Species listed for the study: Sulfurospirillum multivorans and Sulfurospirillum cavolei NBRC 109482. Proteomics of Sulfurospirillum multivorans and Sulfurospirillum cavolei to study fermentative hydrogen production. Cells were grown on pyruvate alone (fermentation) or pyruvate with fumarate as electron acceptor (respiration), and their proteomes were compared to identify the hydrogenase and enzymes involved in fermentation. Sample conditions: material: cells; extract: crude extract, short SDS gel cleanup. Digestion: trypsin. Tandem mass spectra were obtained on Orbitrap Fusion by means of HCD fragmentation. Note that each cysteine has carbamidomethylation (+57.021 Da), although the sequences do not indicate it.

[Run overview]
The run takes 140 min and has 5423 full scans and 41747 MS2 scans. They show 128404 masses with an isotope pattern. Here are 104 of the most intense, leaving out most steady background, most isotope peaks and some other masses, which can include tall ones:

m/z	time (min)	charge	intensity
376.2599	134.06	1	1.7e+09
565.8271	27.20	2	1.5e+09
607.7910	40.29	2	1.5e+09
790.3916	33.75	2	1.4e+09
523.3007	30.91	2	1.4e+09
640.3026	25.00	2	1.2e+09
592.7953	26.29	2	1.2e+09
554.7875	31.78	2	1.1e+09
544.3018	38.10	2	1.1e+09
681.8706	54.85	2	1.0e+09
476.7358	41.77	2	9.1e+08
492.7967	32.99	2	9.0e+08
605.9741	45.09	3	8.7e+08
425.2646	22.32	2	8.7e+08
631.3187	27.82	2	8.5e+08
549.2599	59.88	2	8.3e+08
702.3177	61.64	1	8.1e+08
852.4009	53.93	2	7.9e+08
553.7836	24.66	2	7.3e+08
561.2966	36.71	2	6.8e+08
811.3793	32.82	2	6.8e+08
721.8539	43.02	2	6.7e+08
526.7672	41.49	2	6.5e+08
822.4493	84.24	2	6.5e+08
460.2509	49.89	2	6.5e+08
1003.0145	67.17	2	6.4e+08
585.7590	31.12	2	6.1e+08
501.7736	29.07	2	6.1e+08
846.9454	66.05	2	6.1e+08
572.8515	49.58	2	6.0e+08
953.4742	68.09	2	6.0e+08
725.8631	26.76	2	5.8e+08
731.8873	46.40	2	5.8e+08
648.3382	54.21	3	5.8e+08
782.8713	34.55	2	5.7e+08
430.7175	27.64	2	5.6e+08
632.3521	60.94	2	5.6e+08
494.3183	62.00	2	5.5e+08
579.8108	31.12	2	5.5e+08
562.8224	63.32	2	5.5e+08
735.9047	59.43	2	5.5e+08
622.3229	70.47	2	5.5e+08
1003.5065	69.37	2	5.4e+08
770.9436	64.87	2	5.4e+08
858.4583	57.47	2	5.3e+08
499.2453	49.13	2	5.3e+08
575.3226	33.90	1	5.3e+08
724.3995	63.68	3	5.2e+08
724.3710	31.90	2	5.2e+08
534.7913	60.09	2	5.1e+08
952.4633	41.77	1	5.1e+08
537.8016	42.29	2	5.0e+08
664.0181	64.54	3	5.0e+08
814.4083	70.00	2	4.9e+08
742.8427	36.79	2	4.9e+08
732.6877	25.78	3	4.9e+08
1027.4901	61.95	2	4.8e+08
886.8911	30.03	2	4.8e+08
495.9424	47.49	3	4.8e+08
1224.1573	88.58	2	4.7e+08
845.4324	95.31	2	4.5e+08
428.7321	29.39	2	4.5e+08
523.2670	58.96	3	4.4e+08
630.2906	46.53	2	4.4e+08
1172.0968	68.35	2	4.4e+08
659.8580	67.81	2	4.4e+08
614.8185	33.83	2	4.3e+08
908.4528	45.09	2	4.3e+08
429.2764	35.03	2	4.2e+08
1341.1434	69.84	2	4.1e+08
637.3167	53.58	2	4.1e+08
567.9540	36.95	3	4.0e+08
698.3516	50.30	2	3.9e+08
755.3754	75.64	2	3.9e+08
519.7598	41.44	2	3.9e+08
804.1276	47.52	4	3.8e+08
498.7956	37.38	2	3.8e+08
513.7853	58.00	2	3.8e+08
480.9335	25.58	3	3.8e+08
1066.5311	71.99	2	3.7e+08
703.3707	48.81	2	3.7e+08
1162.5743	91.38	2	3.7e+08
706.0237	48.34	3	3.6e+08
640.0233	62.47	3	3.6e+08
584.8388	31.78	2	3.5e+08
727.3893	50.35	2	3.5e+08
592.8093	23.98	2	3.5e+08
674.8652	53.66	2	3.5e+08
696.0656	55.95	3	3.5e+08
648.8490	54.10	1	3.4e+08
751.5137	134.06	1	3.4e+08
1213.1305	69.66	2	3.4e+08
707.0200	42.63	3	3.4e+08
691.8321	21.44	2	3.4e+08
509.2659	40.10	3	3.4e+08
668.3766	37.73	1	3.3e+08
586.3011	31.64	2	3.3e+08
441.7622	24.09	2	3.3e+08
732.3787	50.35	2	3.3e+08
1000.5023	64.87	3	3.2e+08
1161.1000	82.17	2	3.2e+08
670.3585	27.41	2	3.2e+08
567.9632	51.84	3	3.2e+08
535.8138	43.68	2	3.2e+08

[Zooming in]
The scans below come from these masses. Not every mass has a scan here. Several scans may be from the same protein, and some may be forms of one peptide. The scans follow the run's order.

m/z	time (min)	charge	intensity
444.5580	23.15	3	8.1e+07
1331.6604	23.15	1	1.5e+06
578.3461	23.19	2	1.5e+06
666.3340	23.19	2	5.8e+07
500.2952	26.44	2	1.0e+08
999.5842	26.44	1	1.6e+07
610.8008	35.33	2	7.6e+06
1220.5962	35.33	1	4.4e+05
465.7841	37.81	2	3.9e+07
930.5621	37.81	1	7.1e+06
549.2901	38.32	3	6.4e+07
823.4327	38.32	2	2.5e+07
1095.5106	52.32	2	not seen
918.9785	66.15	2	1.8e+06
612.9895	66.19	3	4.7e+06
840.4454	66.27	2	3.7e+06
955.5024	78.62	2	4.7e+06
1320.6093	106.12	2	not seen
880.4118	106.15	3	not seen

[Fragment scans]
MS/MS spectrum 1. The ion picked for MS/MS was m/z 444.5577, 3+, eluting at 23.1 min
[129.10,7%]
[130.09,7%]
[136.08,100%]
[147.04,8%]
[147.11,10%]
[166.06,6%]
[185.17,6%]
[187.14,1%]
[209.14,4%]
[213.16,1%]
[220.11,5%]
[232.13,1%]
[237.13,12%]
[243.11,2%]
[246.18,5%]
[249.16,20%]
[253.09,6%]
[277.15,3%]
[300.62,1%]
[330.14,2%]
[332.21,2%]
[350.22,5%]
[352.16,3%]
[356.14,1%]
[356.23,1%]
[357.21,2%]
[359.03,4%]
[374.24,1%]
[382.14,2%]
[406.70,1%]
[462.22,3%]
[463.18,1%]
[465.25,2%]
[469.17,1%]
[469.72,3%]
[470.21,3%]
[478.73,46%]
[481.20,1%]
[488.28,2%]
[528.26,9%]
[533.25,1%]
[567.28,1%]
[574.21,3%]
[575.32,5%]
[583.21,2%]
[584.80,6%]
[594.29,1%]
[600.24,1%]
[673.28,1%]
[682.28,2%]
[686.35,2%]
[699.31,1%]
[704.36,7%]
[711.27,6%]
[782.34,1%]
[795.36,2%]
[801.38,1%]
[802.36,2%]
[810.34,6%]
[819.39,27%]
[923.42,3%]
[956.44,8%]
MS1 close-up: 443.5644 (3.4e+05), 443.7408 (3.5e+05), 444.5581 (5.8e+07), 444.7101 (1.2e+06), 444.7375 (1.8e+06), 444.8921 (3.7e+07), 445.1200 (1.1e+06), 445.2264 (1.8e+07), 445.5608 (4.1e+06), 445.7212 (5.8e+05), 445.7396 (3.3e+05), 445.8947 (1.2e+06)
Best candidate: YLVHDESNQVK, probability 99%
Peak annotations: 129.10 (y1-H2O+), 130.09 (y1-NH3+), 136.08 (imm. Y), 147.11 (y1+), 185.17 (LV-CO internal), 209.14 (VH-CO internal), 213.16 (LV internal), 237.13 (VH internal), 243.11 (NQ internal), 246.18 (y2+), 249.16 (a2+), 253.09 (HD internal), 277.15 (b2+), 330.14 (SNQ internal), 350.22 (LVH internal), 352.16 (VHD internal), 356.23 (y3-H2O+), 357.21 (y3-NH3+), 374.24 (y3+), 382.14 (HDE internal), 465.25 (LVHD internal), 469.17 (HDES internal), 469.72 (y8-H2O++), 470.21 (y8-NH3++), 478.73 (y8++), 481.20 (VHDE internal), 488.28 (y4+), 528.26 (y9++), 575.32 (y5+), 584.80 (y10++), 686.35 (y6-H2O+), 704.36 (y6+), 801.38 (y7-H2O+), 802.36 (y7-NH3+), 819.39 (y7+), 956.44 (y8+)

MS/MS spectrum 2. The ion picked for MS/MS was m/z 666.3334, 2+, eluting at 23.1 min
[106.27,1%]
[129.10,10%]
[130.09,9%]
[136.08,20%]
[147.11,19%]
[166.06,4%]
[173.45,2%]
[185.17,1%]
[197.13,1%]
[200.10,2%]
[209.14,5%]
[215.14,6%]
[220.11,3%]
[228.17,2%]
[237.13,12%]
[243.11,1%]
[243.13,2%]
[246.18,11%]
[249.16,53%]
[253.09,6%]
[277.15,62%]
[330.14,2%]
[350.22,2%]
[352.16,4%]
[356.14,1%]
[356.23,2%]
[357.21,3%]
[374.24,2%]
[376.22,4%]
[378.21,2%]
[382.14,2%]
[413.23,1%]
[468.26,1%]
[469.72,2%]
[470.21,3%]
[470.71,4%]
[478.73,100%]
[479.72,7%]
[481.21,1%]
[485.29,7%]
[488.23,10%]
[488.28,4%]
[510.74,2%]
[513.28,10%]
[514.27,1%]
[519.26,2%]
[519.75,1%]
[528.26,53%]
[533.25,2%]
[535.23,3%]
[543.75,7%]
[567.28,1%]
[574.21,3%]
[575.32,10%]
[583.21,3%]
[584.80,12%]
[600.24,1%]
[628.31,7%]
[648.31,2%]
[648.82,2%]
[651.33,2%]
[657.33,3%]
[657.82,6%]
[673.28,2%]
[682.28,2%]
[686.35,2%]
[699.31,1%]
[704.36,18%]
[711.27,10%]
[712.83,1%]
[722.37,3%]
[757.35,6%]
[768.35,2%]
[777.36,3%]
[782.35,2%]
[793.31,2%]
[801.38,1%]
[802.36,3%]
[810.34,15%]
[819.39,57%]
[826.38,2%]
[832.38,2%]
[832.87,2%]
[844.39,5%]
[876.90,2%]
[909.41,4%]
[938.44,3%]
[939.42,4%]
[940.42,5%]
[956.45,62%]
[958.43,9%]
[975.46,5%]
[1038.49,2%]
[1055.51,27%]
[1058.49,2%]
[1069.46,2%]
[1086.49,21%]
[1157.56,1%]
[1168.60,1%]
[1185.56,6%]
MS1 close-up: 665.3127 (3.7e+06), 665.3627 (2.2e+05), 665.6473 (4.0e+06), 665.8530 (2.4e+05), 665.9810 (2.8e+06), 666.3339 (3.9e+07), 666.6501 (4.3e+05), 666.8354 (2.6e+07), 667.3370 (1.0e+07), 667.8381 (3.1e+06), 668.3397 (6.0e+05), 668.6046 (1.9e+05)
The same neutral mass as scan 1, in a different charge state and at about the same time. The peaks in common include that scan's y4+, y5+, y6+, y7+, y8+, y8++, y9++ and y10++.
Best candidate: YLVHDESNQVK, probability 99%
Peak annotations: 129.10 (y1-H2O+), 130.09 (y1-NH3+), 136.08 (imm. Y), 147.11 (y1+), 209.14 (VH-CO internal), 228.17 (y2-H2O+), 237.13 (VH internal), 243.11 (NQ internal), 246.18 (y2+), 249.16 (a2+), 253.09 (HD internal), 277.15 (b2+), 330.14 (SNQ internal), 350.22 (LVH internal), 352.16 (VHD internal), 356.23 (y3-H2O+), 357.21 (y3-NH3+), 374.24 (y3+), 376.22 (b3+), 382.14 (HDE internal), 469.72 (y8-H2O++), 470.21 (y8-NH3++), 470.71 (b8-H2O++), 478.73 (y8++), 479.72 (b8++), 481.21 (VHDE internal), 485.29 (a4+), 488.28 (y4+), 513.28 (b4+), 519.26 (y9-H2O++), 519.75 (y9-NH3++), 528.26 (y9++), 535.23 (b9-NH3++), 543.75 (b9++), 575.32 (y5+), 584.80 (y10++), 628.31 (b5+), 657.33 (precursor-H2O++), 657.82 (precursor-NH3++), 686.35 (y6-H2O+), 704.36 (y6+), 757.35 (b6+), 801.38 (y7-H2O+), 802.36 (y7-NH3+), 819.39 (y7+), 826.38 (b7-H2O+), 844.39 (b7+), 938.44 (y8-H2O+), 939.42 (y8-NH3+), 940.42 (b8-H2O+), 956.45 (y8+), 958.43 (b8+), 1038.49 (y9-NH3+), 1055.51 (y9+), 1058.49 (a9+), 1069.46 (b9-NH3+), 1086.49 (b9+), 1157.56 (a10+), 1168.60 (y10+), 1185.56 (b10+)
Probable co-eluting peptide: ELAQEENTEEVAHTHTR [z=3] - 243.13 (b2+), 413.23 (y3+), 514.27 (y4+), 651.33 (y5+), 722.37 (y6+)

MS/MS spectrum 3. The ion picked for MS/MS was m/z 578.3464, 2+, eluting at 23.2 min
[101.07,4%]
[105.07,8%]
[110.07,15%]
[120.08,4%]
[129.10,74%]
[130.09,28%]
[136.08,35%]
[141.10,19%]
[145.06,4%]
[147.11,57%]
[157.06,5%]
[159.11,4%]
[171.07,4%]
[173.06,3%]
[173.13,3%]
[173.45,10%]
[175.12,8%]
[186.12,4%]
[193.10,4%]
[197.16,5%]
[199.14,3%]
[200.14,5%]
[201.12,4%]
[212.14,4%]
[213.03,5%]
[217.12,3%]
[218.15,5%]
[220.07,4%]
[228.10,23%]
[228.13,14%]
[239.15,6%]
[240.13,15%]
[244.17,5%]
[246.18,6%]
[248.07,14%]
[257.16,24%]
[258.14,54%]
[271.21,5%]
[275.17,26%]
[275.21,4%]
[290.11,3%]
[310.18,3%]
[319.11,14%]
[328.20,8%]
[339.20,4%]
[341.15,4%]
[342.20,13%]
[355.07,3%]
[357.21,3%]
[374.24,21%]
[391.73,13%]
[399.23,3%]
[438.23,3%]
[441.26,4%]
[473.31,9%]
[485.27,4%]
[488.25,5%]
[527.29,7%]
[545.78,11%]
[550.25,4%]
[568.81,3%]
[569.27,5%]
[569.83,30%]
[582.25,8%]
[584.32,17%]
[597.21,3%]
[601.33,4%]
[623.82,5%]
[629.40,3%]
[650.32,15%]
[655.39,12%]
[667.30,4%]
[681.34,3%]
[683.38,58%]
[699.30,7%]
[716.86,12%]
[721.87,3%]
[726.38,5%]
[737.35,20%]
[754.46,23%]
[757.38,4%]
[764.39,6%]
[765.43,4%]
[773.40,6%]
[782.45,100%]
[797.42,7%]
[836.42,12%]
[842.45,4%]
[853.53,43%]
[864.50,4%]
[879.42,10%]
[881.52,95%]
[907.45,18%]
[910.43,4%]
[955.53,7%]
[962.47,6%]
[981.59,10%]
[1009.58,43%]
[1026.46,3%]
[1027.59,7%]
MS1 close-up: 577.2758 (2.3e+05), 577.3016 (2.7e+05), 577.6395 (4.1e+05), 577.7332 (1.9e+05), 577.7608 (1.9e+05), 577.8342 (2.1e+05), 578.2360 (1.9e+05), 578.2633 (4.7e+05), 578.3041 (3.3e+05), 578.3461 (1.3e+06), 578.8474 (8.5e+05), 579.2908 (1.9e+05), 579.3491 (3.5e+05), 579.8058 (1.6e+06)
Best candidate: REIQGVVVQK, probability 99%
Peak annotations: 101.07 (imm. Q), 129.10 (y1-H2O+), 130.09 (y1-NH3+), 147.11 (y1+), 199.14 (VV internal), 200.14 (VQ-CO internal), 228.13 (VQ internal), 257.16 (y2-H2O+), 258.14 (y2-NH3+), 275.17 (y2+), 342.20 (b6++), 357.21 (y3-NH3+), 374.24 (y3+), 391.73 (b7++), 399.23 (b3+), 441.26 (b8++), 473.31 (y4+), 527.29 (b4+), 569.83 (precursor-NH3++), 584.32 (b5+), 629.40 (y6+), 655.39 (a6+), 683.38 (b6+), 754.46 (a7+), 765.43 (b7-NH3+), 782.45 (b7+), 853.53 (a8+), 864.50 (b8-NH3+), 881.52 (b8+), 981.59 (a9+), 1009.58 (b9+)

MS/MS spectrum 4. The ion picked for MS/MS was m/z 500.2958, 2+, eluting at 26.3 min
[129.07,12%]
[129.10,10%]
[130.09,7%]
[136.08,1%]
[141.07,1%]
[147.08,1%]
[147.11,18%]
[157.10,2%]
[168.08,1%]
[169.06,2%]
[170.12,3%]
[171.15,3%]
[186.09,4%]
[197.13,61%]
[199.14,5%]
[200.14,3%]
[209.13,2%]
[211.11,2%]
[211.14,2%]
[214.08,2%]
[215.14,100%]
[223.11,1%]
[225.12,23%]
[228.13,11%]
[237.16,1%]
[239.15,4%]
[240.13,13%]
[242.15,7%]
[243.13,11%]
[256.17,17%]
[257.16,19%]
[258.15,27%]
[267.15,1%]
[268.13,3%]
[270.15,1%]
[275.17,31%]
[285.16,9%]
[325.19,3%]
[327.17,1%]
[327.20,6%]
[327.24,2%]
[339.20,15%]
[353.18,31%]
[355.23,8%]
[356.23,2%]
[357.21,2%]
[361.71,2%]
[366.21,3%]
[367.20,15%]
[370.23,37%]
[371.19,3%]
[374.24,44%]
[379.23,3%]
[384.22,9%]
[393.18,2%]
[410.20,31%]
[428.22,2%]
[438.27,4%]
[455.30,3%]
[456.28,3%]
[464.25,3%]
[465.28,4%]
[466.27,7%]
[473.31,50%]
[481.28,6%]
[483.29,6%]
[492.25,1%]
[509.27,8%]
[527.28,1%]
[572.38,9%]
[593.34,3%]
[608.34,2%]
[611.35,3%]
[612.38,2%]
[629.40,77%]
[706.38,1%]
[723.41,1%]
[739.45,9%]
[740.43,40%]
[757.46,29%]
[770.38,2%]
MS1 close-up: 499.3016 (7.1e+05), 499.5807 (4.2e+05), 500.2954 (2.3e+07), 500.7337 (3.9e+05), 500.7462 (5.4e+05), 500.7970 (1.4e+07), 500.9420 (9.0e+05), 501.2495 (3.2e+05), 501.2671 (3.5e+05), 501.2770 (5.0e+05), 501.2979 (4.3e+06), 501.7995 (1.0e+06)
Relative to scan 3, this peptide measures about 156.10 Da lighter. Recurring here: that scan's y1+, y2+, y3+, y4+ and y6+. Moved by the same mass: that scan's b3+ to 243.13 (b2+ here), b4+ to 371.19 (b3+ here), b5+ to 428.22 (b4+ here), b6+ to 527.28 (b5+ here).
Best candidate: EIQGVVVQK, probability 99%
Peak annotations: 129.10 (y1-H2O+), 130.09 (y1-NH3+), 147.11 (y1+), 157.10 (GV internal), 171.15 (VV-CO internal), 186.09 (QG internal), 199.14 (VV internal), 200.14 (VQ-CO internal), 215.14 (a2+), 225.12 (b2-H2O+), 228.13 (VQ internal), 237.16 (y4++), 242.15 (IQ internal), 243.13 (b2+), 256.17 (GVV internal), 257.16 (y2-H2O+), 258.15 (y2-NH3+), 275.17 (y2+), 285.16 (QGV internal), 327.20 (VVQ internal), 353.18 (b3-H2O+), 355.23 (GVVV internal), 356.23 (y3-H2O+), 357.21 (y3-NH3+), 371.19 (b3+), 374.24 (y3+), 379.23 (y7++), 384.22 (QGVV internal), 410.20 (b4-H2O+), 428.22 (b4+), 455.30 (y4-H2O+), 456.28 (y4-NH3+), 473.31 (y4+), 509.27 (b5-H2O+), 527.28 (b5+), 572.38 (y5+), 608.34 (b6-H2O+), 612.38 (y6-NH3+), 629.40 (y6+), 740.43 (y7-NH3+), 757.46 (y7+)

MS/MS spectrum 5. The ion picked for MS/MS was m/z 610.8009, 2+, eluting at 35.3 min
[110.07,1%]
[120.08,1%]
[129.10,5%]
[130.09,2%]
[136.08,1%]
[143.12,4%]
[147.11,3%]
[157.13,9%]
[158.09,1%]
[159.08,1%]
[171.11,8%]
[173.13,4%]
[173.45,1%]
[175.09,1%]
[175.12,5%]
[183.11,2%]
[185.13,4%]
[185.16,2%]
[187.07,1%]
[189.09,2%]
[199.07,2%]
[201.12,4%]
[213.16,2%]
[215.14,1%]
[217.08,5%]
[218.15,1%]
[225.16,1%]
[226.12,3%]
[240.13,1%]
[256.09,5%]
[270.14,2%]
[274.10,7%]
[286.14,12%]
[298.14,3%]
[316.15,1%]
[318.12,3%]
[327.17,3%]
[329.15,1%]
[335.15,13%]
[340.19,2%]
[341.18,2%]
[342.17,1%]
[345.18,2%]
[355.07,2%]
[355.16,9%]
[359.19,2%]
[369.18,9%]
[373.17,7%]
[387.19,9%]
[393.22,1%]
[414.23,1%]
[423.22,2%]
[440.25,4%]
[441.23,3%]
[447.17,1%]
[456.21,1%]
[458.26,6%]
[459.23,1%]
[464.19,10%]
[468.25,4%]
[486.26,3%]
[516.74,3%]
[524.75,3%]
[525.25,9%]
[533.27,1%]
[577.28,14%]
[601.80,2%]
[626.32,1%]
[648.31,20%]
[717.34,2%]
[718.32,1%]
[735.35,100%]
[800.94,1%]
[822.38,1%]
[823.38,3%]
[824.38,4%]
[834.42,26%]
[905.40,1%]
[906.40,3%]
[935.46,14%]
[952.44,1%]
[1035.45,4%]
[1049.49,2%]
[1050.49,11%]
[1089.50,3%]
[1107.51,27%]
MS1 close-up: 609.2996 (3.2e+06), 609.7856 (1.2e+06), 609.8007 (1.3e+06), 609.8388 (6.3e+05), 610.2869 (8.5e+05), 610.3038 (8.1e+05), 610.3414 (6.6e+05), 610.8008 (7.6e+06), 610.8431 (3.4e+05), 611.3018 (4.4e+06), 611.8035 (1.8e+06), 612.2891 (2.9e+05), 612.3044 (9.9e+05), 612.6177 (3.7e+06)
Best candidate: IGDTVSAIECR, probability 99%
Peak annotations: 143.12 (a2+), 157.13 (AI-CO internal), 158.09 (y1-NH3+), 159.08 (SA internal), 171.11 (b2+), 173.13 (TV-CO internal), 175.12 (y1+), 183.11 (TV-H2O internal), 185.13 (AI internal), 189.09 (DT-CO internal), 199.07 (DT-H2O internal), 201.12 (TV internal), 217.08 (DT internal), 256.09 (GDT-H2O internal), 274.10 (GDT internal), 286.14 (b3+), 316.15 (y5-NH3++), 318.12 (y2-NH3+), 335.15 (y2+), 359.19 (a4+), 369.18 (b4-H2O+), 373.17 (GDTV internal), 387.19 (b4+), 447.17 (y3-NH3+), 458.26 (a5+), 459.23 (y8-H2O++), 464.19 (y3+), 468.25 (b5-H2O+), 486.26 (b5+), 577.28 (y4+), 601.80 (precursor-H2O++), 626.32 (b7-H2O+), 648.31 (y5+), 717.34 (y6-H2O+), 718.32 (y6-NH3+), 735.35 (y6+), 834.42 (y7+), 935.46 (y8+), 1050.49 (y9+), 1089.50 (y10-H2O+), 1107.51 (y10+)

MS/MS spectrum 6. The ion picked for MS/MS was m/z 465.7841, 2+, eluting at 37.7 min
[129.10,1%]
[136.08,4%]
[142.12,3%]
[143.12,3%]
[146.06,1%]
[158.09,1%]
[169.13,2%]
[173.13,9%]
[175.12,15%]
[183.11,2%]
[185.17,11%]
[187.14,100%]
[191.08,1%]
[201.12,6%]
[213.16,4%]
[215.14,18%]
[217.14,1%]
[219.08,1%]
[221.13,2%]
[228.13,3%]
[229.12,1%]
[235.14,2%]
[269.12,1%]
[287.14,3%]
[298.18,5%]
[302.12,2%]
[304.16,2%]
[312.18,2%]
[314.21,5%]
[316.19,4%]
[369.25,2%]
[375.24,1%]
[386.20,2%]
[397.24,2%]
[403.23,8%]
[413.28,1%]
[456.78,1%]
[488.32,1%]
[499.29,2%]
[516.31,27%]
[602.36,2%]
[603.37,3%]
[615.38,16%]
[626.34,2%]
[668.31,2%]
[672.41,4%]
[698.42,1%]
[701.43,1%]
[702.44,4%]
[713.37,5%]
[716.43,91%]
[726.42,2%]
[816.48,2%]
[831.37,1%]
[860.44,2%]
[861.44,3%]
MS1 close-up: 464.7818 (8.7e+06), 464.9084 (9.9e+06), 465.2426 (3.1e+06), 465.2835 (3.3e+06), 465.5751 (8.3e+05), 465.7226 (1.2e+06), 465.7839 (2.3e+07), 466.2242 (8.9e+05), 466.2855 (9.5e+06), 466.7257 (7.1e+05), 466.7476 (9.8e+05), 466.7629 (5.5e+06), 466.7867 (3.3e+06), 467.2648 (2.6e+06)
Best candidate: TITVLVER, probability 99%
Peak annotations: 158.09 (y1-NH3+), 173.13 (TV-CO internal), 175.12 (y1+), 183.11 (TV-H2O internal), 185.17 (VL-CO internal), 187.14 (a2+), 201.12 (TV internal), 213.16 (VL internal), 215.14 (b2+), 229.12 (VE internal), 287.14 (y2-NH3+), 298.18 (b3-H2O+), 304.16 (y2+), 314.21 (ITV internal), 316.19 (b3+), 386.20 (y3-NH3+), 397.24 (b4-H2O+), 403.23 (y3+), 413.28 (TVLV internal), 456.78 (precursor-H2O++), 499.29 (y4-NH3+), 516.31 (y4+), 615.38 (y5+), 698.42 (y6-H2O+), 716.43 (y6+)

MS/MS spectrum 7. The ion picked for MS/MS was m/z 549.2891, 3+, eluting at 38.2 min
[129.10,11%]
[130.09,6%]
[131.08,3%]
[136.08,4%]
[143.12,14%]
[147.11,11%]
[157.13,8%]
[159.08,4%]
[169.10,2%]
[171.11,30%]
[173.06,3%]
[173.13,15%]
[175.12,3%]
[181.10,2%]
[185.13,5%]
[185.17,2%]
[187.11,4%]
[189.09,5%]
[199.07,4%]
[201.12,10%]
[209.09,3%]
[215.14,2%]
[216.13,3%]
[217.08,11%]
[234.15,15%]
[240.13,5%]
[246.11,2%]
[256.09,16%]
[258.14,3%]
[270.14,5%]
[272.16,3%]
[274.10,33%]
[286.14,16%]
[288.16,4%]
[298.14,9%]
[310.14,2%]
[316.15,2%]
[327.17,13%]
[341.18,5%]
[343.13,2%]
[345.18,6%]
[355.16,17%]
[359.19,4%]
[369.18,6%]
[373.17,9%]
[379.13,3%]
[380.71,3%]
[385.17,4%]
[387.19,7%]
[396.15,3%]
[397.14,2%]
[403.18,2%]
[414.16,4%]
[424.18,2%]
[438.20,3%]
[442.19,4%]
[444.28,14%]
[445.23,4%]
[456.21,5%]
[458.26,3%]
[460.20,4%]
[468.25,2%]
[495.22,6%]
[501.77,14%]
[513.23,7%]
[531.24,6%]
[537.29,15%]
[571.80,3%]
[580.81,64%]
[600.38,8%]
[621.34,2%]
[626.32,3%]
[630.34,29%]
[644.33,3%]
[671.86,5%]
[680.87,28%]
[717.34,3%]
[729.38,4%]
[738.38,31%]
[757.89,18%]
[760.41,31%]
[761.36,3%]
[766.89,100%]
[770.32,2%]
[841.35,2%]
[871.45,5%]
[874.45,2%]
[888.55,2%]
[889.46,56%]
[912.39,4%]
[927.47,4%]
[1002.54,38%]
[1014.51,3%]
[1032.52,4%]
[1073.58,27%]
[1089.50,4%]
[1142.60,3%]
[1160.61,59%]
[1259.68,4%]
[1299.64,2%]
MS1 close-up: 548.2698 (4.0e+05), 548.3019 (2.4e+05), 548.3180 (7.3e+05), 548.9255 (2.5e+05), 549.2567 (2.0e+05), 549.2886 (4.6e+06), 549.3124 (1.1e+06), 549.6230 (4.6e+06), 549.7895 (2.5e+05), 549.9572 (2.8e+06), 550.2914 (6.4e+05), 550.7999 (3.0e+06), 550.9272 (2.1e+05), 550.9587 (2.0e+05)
Compared with scan 5, this peptide measures about 425.26 Da heavier. Shared peaks include scan 5's b2+, b3+ and b4+. Moved by the same mass: scan 5's y1+ to 600.38 (y5+ here), y2+ to 760.41 (y6+ here), y3+ to 889.46 (y7+ here), y4+ to 1002.54 (y8+ here), y5+ to 1073.58 (y9+ here).
Best candidate: IGDTVSAIECRPLSK, probability 99%
Peak annotations: 129.10 (y1-H2O+), 130.09 (y1-NH3+), 131.08 (SA-CO internal), 143.12 (a2+), 147.11 (y1+), 157.13 (AI-CO internal), 159.08 (SA internal), 169.10 (VS-H2O internal), 171.11 (b2+), 173.06 (GD internal), 173.13 (TV-CO internal), 185.13 (AI internal), 187.11 (VS internal), 189.09 (DT-CO internal), 199.07 (DT-H2O internal), 201.12 (TV internal), 216.13 (y2-H2O+), 217.08 (DT internal), 234.15 (y2+), 256.09 (GDT-H2O internal), 258.14 (a3+), 270.14 (TVS-H2O internal), 272.16 (SAI internal), 274.10 (GDT internal), 286.14 (b3+), 288.16 (TVS internal), 298.14 (DTV-H2O internal), 316.15 (DTV internal), 359.19 (a4+), 369.18 (b4-H2O+), 373.17 (GDTV internal), 380.71 (y6++), 387.19 (b4+), 403.18 (DTVS internal), 444.28 (y4+), 445.23 (y7++), 468.25 (b5-H2O+), 501.77 (y8++), 537.29 (y9++), 571.80 (y10-H2O++), 580.81 (y10++), 600.38 (y5+), 621.34 (y11-H2O++), 626.32 (b7-H2O+), 630.34 (y11++), 644.33 (b7+), 671.86 (y12-H2O++), 680.87 (y12++), 729.38 (y13-H2O++), 738.38 (y13++), 757.89 (y14-H2O++), 760.41 (y6+), 766.89 (y14++), 871.45 (y7-H2O+), 889.46 (y7+), 1002.54 (y8+), 1073.58 (y9+), 1142.60 (y10-H2O+), 1160.61 (y10+), 1259.68 (y11+), 1299.64 (b12+)

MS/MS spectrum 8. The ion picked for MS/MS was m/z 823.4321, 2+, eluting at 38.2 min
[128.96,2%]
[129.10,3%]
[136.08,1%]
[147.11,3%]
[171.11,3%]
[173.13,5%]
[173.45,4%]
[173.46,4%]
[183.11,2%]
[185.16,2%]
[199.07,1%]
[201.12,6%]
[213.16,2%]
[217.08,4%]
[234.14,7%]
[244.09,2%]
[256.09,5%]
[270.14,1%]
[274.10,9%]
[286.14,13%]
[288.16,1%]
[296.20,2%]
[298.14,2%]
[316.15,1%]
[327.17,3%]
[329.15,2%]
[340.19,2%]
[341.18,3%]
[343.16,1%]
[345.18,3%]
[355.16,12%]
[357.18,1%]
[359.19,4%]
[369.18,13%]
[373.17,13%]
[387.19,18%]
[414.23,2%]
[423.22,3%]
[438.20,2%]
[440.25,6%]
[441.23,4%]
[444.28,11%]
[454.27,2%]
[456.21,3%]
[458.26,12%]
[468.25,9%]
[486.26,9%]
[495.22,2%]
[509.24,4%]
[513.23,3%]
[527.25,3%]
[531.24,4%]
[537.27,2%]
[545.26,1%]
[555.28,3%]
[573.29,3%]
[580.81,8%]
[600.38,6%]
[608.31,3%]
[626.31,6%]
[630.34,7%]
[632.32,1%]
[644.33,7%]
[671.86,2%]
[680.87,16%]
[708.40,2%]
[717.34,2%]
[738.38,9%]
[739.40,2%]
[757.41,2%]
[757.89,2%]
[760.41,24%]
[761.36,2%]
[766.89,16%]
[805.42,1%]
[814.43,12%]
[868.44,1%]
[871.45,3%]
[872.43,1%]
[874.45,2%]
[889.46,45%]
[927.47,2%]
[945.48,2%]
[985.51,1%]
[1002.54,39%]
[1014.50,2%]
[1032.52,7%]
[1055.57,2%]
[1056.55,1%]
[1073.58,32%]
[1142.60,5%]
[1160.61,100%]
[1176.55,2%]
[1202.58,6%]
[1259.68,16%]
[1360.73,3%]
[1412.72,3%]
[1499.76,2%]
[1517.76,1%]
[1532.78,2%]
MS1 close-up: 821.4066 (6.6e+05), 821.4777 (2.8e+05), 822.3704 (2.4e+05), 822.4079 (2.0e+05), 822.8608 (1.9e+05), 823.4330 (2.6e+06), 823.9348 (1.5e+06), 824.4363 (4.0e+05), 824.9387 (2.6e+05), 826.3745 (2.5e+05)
The same neutral mass as scan 7, at another charge and at about the same time. Recurring here: that scan's y9+, y10+, y10++, y11+, y11++, y12++, y13++ and y14++.
Best candidate: IGDTVSAIECRPLSK, probability 99%
Peak annotations: 129.10 (y1-H2O+), 147.11 (y1+), 171.11 (b2+), 173.13 (TV-CO internal), 183.11 (TV-H2O internal), 199.07 (DT-H2O internal), 201.12 (TV internal), 217.08 (DT internal), 234.14 (y2+), 256.09 (GDT-H2O internal), 270.14 (TVS-H2O internal), 274.10 (GDT internal), 286.14 (b3+), 288.16 (TVS internal), 298.14 (DTV-H2O internal), 316.15 (DTV internal), 359.19 (a4+), 369.18 (b4-H2O+), 373.17 (GDTV internal), 387.19 (b4+), 444.28 (y4+), 458.26 (a5+), 468.25 (b5-H2O+), 486.26 (b5+), 555.28 (b6-H2O+), 573.29 (b6+), 580.81 (y10++), 600.38 (y5+), 626.31 (b7-H2O+), 630.34 (y11++), 644.33 (b7+), 671.86 (y12-H2O++), 680.87 (y12++), 738.38 (y13++), 739.40 (b8-H2O+), 757.41 (b8+), 757.89 (y14-H2O++), 760.41 (y6+), 766.89 (y14++), 814.43 (precursor-H2O++), 868.44 (b9-H2O+), 871.45 (y7-H2O+), 872.43 (y7-NH3+), 889.46 (y7+), 985.51 (y8-NH3+), 1002.54 (y8+), 1055.57 (y9-H2O+), 1056.55 (y9-NH3+), 1073.58 (y9+), 1142.60 (y10-H2O+), 1160.61 (y10+), 1202.58 (b11+), 1259.68 (y11+), 1360.73 (y12+), 1412.72 (b13+), 1499.76 (b14+), 1532.78 (y14+)

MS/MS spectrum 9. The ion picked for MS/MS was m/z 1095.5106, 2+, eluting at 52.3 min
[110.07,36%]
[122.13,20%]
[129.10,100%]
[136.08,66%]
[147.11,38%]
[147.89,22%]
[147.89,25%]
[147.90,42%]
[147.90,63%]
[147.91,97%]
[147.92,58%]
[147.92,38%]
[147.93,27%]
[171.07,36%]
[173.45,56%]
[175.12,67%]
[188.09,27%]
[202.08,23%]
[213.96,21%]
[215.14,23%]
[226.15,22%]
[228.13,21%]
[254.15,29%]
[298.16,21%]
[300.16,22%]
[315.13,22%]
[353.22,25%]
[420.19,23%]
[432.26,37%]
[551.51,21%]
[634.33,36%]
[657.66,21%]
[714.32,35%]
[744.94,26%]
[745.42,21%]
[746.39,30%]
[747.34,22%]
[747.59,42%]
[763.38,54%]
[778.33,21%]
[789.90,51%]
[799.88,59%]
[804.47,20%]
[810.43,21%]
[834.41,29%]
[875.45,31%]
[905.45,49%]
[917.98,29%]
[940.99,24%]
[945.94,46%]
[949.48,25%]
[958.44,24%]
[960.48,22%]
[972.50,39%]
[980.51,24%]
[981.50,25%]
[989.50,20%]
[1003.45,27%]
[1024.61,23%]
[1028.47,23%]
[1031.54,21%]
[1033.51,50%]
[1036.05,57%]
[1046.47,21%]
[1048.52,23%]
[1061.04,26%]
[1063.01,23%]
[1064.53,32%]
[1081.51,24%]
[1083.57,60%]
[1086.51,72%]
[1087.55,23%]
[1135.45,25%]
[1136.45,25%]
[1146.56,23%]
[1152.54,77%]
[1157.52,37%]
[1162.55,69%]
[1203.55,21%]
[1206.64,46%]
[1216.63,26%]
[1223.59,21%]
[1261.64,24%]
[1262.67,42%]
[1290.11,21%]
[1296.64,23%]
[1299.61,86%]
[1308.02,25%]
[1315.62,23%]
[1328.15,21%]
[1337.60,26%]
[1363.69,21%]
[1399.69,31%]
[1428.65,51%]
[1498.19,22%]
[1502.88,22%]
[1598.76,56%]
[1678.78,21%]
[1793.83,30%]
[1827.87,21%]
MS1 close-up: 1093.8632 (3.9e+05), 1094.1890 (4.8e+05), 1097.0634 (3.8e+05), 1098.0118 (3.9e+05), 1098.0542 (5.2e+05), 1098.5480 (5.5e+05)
Best candidate: LADYEGLEHEQAAEAMGISR, probability 99%
Peak annotations: 110.07 (imm. H), 136.08 (imm. Y), 175.12 (y1+), 300.16 (b3+), 432.26 (y4+), 634.33 (y6+), 714.32 (b13++), 763.38 (y7+), 799.88 (y15++), 834.41 (y8+), 905.45 (y9+), 945.94 (y17++), 1003.45 (y18++), 1028.47 (b9+), 1033.51 (y10+), 1086.51 (precursor-H2O++), 1157.52 (b10+), 1162.55 (y11+), 1299.61 (y12+), 1428.65 (y13+), 1598.76 (y15+)

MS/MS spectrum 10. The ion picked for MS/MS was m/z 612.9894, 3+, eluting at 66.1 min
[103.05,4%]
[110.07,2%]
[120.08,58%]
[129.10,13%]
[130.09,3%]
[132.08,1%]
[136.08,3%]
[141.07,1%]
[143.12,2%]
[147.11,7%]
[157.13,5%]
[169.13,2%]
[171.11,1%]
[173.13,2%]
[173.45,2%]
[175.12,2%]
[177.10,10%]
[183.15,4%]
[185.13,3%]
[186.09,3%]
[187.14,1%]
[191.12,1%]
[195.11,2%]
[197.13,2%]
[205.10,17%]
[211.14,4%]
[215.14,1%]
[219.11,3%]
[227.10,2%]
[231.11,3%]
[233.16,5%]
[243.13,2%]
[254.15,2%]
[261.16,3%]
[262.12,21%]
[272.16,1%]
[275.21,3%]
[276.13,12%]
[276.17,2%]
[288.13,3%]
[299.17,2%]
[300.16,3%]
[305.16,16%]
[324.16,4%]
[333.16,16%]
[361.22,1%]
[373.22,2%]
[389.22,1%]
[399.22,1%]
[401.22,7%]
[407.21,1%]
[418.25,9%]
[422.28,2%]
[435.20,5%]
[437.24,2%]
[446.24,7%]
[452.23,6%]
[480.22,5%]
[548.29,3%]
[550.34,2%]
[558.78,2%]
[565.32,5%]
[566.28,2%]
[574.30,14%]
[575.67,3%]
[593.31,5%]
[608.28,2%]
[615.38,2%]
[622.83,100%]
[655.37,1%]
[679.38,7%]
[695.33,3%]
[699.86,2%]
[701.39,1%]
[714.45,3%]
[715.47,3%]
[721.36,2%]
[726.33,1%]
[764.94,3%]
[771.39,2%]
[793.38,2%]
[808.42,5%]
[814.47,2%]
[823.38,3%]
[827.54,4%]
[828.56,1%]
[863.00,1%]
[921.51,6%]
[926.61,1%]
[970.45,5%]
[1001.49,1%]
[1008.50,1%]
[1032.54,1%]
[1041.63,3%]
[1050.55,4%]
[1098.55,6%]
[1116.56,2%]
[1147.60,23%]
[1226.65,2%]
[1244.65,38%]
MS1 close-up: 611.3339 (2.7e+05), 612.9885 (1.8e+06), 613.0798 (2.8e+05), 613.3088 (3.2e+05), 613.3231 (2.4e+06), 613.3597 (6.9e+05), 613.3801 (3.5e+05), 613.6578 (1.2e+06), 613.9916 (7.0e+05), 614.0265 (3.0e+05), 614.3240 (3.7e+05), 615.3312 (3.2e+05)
Best candidate: FGGAFLPPELEEQFKK, probability 99%
Peak annotations: 120.08 (imm. F), 129.10 (y1-H2O+), 130.09 (y1-NH3+), 147.11 (y1+), 177.10 (a2+), 183.15 (LP-CO internal), 186.09 (GGA internal), 191.12 (AF-CO internal), 195.11 (PP internal), 205.10 (b2+), 211.14 (LP internal), 215.14 (EL-CO internal), 219.11 (AF internal), 227.10 (PE internal), 233.16 (FL-CO internal), 243.13 (EL internal), 261.16 (FL internal), 262.12 (b3+), 275.21 (y2+), 276.13 (QF internal), 276.17 (FK internal), 305.16 (a4+), 324.16 (PPE internal), 333.16 (b4+), 389.22 (GAFL internal), 422.28 (y3+), 437.24 (LPPE internal), 452.23 (a5+), 480.22 (b5+), 550.34 (y4+), 565.32 (a6+), 566.28 (PPELE internal), 574.30 (y9++), 593.31 (b6+), 622.83 (y10++), 679.38 (y5+), 695.33 (PPELEE internal), 726.33 (PELEEQ internal), 808.42 (y6+), 921.51 (y7+), 1032.54 (y8-H2O+), 1050.55 (y8+), 1147.60 (y9+), 1226.65 (y10-H2O+), 1244.65 (y10+)

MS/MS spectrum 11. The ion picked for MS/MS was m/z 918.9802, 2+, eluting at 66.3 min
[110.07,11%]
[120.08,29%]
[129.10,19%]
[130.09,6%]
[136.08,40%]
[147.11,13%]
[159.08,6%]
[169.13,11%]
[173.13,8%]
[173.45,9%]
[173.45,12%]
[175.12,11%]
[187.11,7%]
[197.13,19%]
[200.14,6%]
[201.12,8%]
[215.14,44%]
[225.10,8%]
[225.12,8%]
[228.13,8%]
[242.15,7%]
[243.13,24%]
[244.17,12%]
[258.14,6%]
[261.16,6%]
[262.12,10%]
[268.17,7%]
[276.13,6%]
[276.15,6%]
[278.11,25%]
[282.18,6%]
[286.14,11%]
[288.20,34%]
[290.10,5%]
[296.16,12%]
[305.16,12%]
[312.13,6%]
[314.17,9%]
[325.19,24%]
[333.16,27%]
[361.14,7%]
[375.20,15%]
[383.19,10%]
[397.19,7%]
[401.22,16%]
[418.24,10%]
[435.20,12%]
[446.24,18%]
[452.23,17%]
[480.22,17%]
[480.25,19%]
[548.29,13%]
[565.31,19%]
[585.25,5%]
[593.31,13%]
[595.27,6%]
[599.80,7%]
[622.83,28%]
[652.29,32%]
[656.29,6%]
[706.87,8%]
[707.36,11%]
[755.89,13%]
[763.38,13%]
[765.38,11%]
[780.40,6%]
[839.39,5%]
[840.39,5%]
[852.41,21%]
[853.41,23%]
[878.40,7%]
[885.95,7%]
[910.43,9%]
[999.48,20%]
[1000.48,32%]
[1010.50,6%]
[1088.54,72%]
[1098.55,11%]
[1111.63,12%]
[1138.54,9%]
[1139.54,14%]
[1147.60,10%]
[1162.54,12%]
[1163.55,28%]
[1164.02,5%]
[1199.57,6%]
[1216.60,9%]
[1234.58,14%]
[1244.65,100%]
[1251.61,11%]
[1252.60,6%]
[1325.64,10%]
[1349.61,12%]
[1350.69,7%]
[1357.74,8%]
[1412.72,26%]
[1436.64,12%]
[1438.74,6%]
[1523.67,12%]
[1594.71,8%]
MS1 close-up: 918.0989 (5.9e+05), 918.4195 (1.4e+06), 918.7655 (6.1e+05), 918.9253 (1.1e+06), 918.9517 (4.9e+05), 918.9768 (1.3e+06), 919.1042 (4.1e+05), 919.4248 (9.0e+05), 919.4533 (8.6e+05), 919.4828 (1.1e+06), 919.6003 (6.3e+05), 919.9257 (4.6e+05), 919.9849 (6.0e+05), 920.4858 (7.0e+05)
The same neutral mass as scan 10, in a different charge state and at about the same time. The peaks in common include that scan's b3+, b4+, b5+, b6+, y1+, y9+, y10+ and y10++.
Best candidate: FGGAFLPPELEEQFKK, probability 90%
Peak annotations: 120.08 (imm. F), 129.10 (y1-H2O+), 130.09 (y1-NH3+), 147.11 (y1+), 262.12 (b3+), 305.16 (a4+), 333.16 (b4+), 452.23 (a5+), 480.22 (b5+), 565.31 (a6+), 593.31 (b6+), 622.83 (y10++), 1147.60 (y9+), 1244.65 (y10+), 1357.74 (y11+)
Probable co-eluting peptide: ELASSDAYFSIGDGFEK [z=2] - 243.13 (b2+), 276.15 (y2+), 314.17 (b3+), 480.25 (y4+), 595.27 (y5+), 652.29 (y6+), 765.38 (y7+), 852.41 (y8+), 999.48 (y9+), 1162.54 (y10+)

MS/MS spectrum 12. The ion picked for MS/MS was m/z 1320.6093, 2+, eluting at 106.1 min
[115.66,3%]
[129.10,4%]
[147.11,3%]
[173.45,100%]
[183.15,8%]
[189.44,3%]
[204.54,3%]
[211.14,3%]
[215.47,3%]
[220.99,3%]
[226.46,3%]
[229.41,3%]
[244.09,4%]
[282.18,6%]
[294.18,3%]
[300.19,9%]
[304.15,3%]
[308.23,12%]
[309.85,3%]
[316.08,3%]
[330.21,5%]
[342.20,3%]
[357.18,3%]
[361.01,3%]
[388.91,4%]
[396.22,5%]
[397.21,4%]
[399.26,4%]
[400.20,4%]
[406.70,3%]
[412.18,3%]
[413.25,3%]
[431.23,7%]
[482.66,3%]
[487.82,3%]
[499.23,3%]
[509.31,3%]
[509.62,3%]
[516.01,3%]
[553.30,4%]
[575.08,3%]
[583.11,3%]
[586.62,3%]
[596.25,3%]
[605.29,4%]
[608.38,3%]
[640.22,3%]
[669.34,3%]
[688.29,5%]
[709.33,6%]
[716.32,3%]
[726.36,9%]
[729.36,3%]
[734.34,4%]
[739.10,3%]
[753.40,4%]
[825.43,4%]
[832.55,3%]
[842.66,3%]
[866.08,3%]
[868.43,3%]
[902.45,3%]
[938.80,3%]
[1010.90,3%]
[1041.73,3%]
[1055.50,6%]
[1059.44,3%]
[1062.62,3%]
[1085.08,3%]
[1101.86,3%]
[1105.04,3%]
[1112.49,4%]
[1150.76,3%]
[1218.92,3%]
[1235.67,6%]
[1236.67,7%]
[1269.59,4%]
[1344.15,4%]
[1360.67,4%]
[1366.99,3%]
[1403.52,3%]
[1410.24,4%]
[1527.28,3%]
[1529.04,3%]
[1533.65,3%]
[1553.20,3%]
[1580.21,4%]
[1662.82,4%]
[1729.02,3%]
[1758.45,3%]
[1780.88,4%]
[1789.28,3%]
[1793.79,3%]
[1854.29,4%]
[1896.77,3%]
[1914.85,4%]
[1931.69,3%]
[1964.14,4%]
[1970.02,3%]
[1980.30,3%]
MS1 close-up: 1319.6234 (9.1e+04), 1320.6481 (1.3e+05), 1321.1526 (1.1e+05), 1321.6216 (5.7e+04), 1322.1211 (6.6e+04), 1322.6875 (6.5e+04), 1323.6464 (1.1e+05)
Best candidate: GCPIANIVQEMSN[Deamidated]IDEDFNTLMK, probability 55% / GCPIANIVQ[Deamidated]EMSNIDEDFNTLMK, probability 25% / GCPIANIVQEMSNIDEDFNTLMK isolated at M+1, probability 5%
Peak annotations (first sequence): 129.10 (y1-H2O+), 147.11 (y1+), 499.23 (b5+), 596.25 (b6-NH3+), 709.33 (b7-NH3+), 726.36 (b7+), 753.40 (y6+), 825.43 (b8+), 868.43 (y7+), 1112.49 (y9+), 1914.85 (y16+)

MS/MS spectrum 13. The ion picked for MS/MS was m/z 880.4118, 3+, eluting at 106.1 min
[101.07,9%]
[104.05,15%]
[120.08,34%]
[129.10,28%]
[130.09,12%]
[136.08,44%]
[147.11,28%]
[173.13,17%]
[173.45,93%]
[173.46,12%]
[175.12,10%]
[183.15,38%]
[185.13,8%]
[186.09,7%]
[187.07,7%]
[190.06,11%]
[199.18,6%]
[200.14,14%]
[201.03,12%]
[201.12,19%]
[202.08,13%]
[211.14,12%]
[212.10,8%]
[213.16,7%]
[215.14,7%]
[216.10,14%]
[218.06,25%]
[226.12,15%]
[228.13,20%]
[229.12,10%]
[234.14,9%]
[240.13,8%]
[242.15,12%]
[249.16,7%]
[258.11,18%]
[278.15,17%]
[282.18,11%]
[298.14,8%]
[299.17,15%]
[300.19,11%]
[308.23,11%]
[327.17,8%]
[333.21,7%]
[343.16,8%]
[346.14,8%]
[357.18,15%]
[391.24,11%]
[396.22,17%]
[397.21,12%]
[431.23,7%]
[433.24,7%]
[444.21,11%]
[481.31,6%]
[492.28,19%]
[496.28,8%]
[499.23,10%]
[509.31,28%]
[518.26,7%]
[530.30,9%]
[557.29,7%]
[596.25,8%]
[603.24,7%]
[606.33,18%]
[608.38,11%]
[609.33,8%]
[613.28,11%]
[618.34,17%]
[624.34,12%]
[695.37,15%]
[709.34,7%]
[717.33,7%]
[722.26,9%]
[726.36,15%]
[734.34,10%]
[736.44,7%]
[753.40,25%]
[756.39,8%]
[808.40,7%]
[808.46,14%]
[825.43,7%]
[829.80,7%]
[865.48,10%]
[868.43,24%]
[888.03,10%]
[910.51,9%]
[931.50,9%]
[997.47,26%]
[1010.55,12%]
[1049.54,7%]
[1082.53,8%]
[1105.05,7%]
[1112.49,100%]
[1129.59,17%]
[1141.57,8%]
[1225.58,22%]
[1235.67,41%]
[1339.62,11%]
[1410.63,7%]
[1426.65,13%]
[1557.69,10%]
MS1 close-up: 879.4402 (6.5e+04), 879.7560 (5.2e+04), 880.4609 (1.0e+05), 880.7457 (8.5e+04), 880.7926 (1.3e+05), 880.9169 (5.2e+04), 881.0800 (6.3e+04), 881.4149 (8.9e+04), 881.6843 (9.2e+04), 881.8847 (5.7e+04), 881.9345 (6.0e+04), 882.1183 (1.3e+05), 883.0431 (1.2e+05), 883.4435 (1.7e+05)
Best candidate: GCPIANIVQEMSNIDEDFNTLMK, probability 99%
Peak annotations: 101.07 (imm. Q), 104.05 (imm. M), 120.08 (imm. F), 129.10 (y1-H2O+), 130.09 (y1-NH3+), 147.11 (y1+), 190.06 (a2+), 218.06 (b2+), 278.15 (y2+), 282.18 (PIA internal), 299.17 (IAN internal), 343.16 (NID internal), 357.18 (VQE internal), 391.24 (y3+), 396.22 (PIAN internal), 492.28 (y4+), 499.23 (b5+), 509.31 (PIANI internal), 596.25 (b6-NH3+), 606.33 (y5+), 608.38 (PIANIV internal), 613.28 (b6+), 709.34 (b7-NH3+), 726.36 (b7+), 753.40 (y6+), 808.40 (b8-NH3+), 825.43 (b8+), 868.43 (y7+), 997.47 (y8+), 1082.53 (b10+), 1112.49 (y9+), 1225.58 (y10+), 1339.62 (y11+), 1426.65 (y12+), 1557.69 (y13+)

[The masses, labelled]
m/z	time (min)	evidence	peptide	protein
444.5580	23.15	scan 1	YLVHDESNQVK	rpsQ
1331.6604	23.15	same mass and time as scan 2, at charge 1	YLVHDESNQVK	rpsQ
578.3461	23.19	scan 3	REIQGVVVQK	rpsQ
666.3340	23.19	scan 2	YLVHDESNQVK	rpsQ
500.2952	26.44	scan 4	EIQGVVVQK	rpsQ
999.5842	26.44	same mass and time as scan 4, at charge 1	EIQGVVVQK	rpsQ
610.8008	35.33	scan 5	IGDTVSAIECR	rpsQ
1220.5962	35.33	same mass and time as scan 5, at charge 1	IGDTVSAIECR	rpsQ
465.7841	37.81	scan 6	TITVLVER	rpsQ
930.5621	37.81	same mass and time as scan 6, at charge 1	TITVLVER	rpsQ
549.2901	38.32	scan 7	IGDTVSAIECRPLSK	rpsQ
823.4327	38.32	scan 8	IGDTVSAIECRPLSK	rpsQ
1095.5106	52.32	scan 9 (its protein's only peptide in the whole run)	LADYEGLEHEQAAEAMGISR	UPF0251 protein SMUL_1674 (A0AA86ALR0) (rests on one peptide)
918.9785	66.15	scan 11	FGGAFLPPELEEQFKK	trpB2
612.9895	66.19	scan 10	FGGAFLPPELEEQFKK	trpB2
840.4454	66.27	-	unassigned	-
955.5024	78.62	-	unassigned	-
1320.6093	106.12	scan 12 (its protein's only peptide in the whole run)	GCPIANIVQEMSN[Deamidated]IDEDFNTLMK (uncertain)	HTH-type transcriptional regulator (A0AA86DWX7) (rests on one peptide)
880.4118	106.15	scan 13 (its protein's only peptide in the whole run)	GCPIANIVQEMSNIDEDFNTLMK	HTH-type transcriptional regulator (A0AA86DWX7) (rests on one peptide)

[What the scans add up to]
- Scans 1, 2, 3, 4, 5, 6, 7 and 8: 6 peptides of Small ribosomal subunit protein uS17 (rpsQ, A0AA86ANH1). These scans cover residues 5-14, 19-26 and 43-68 of its 83 residues.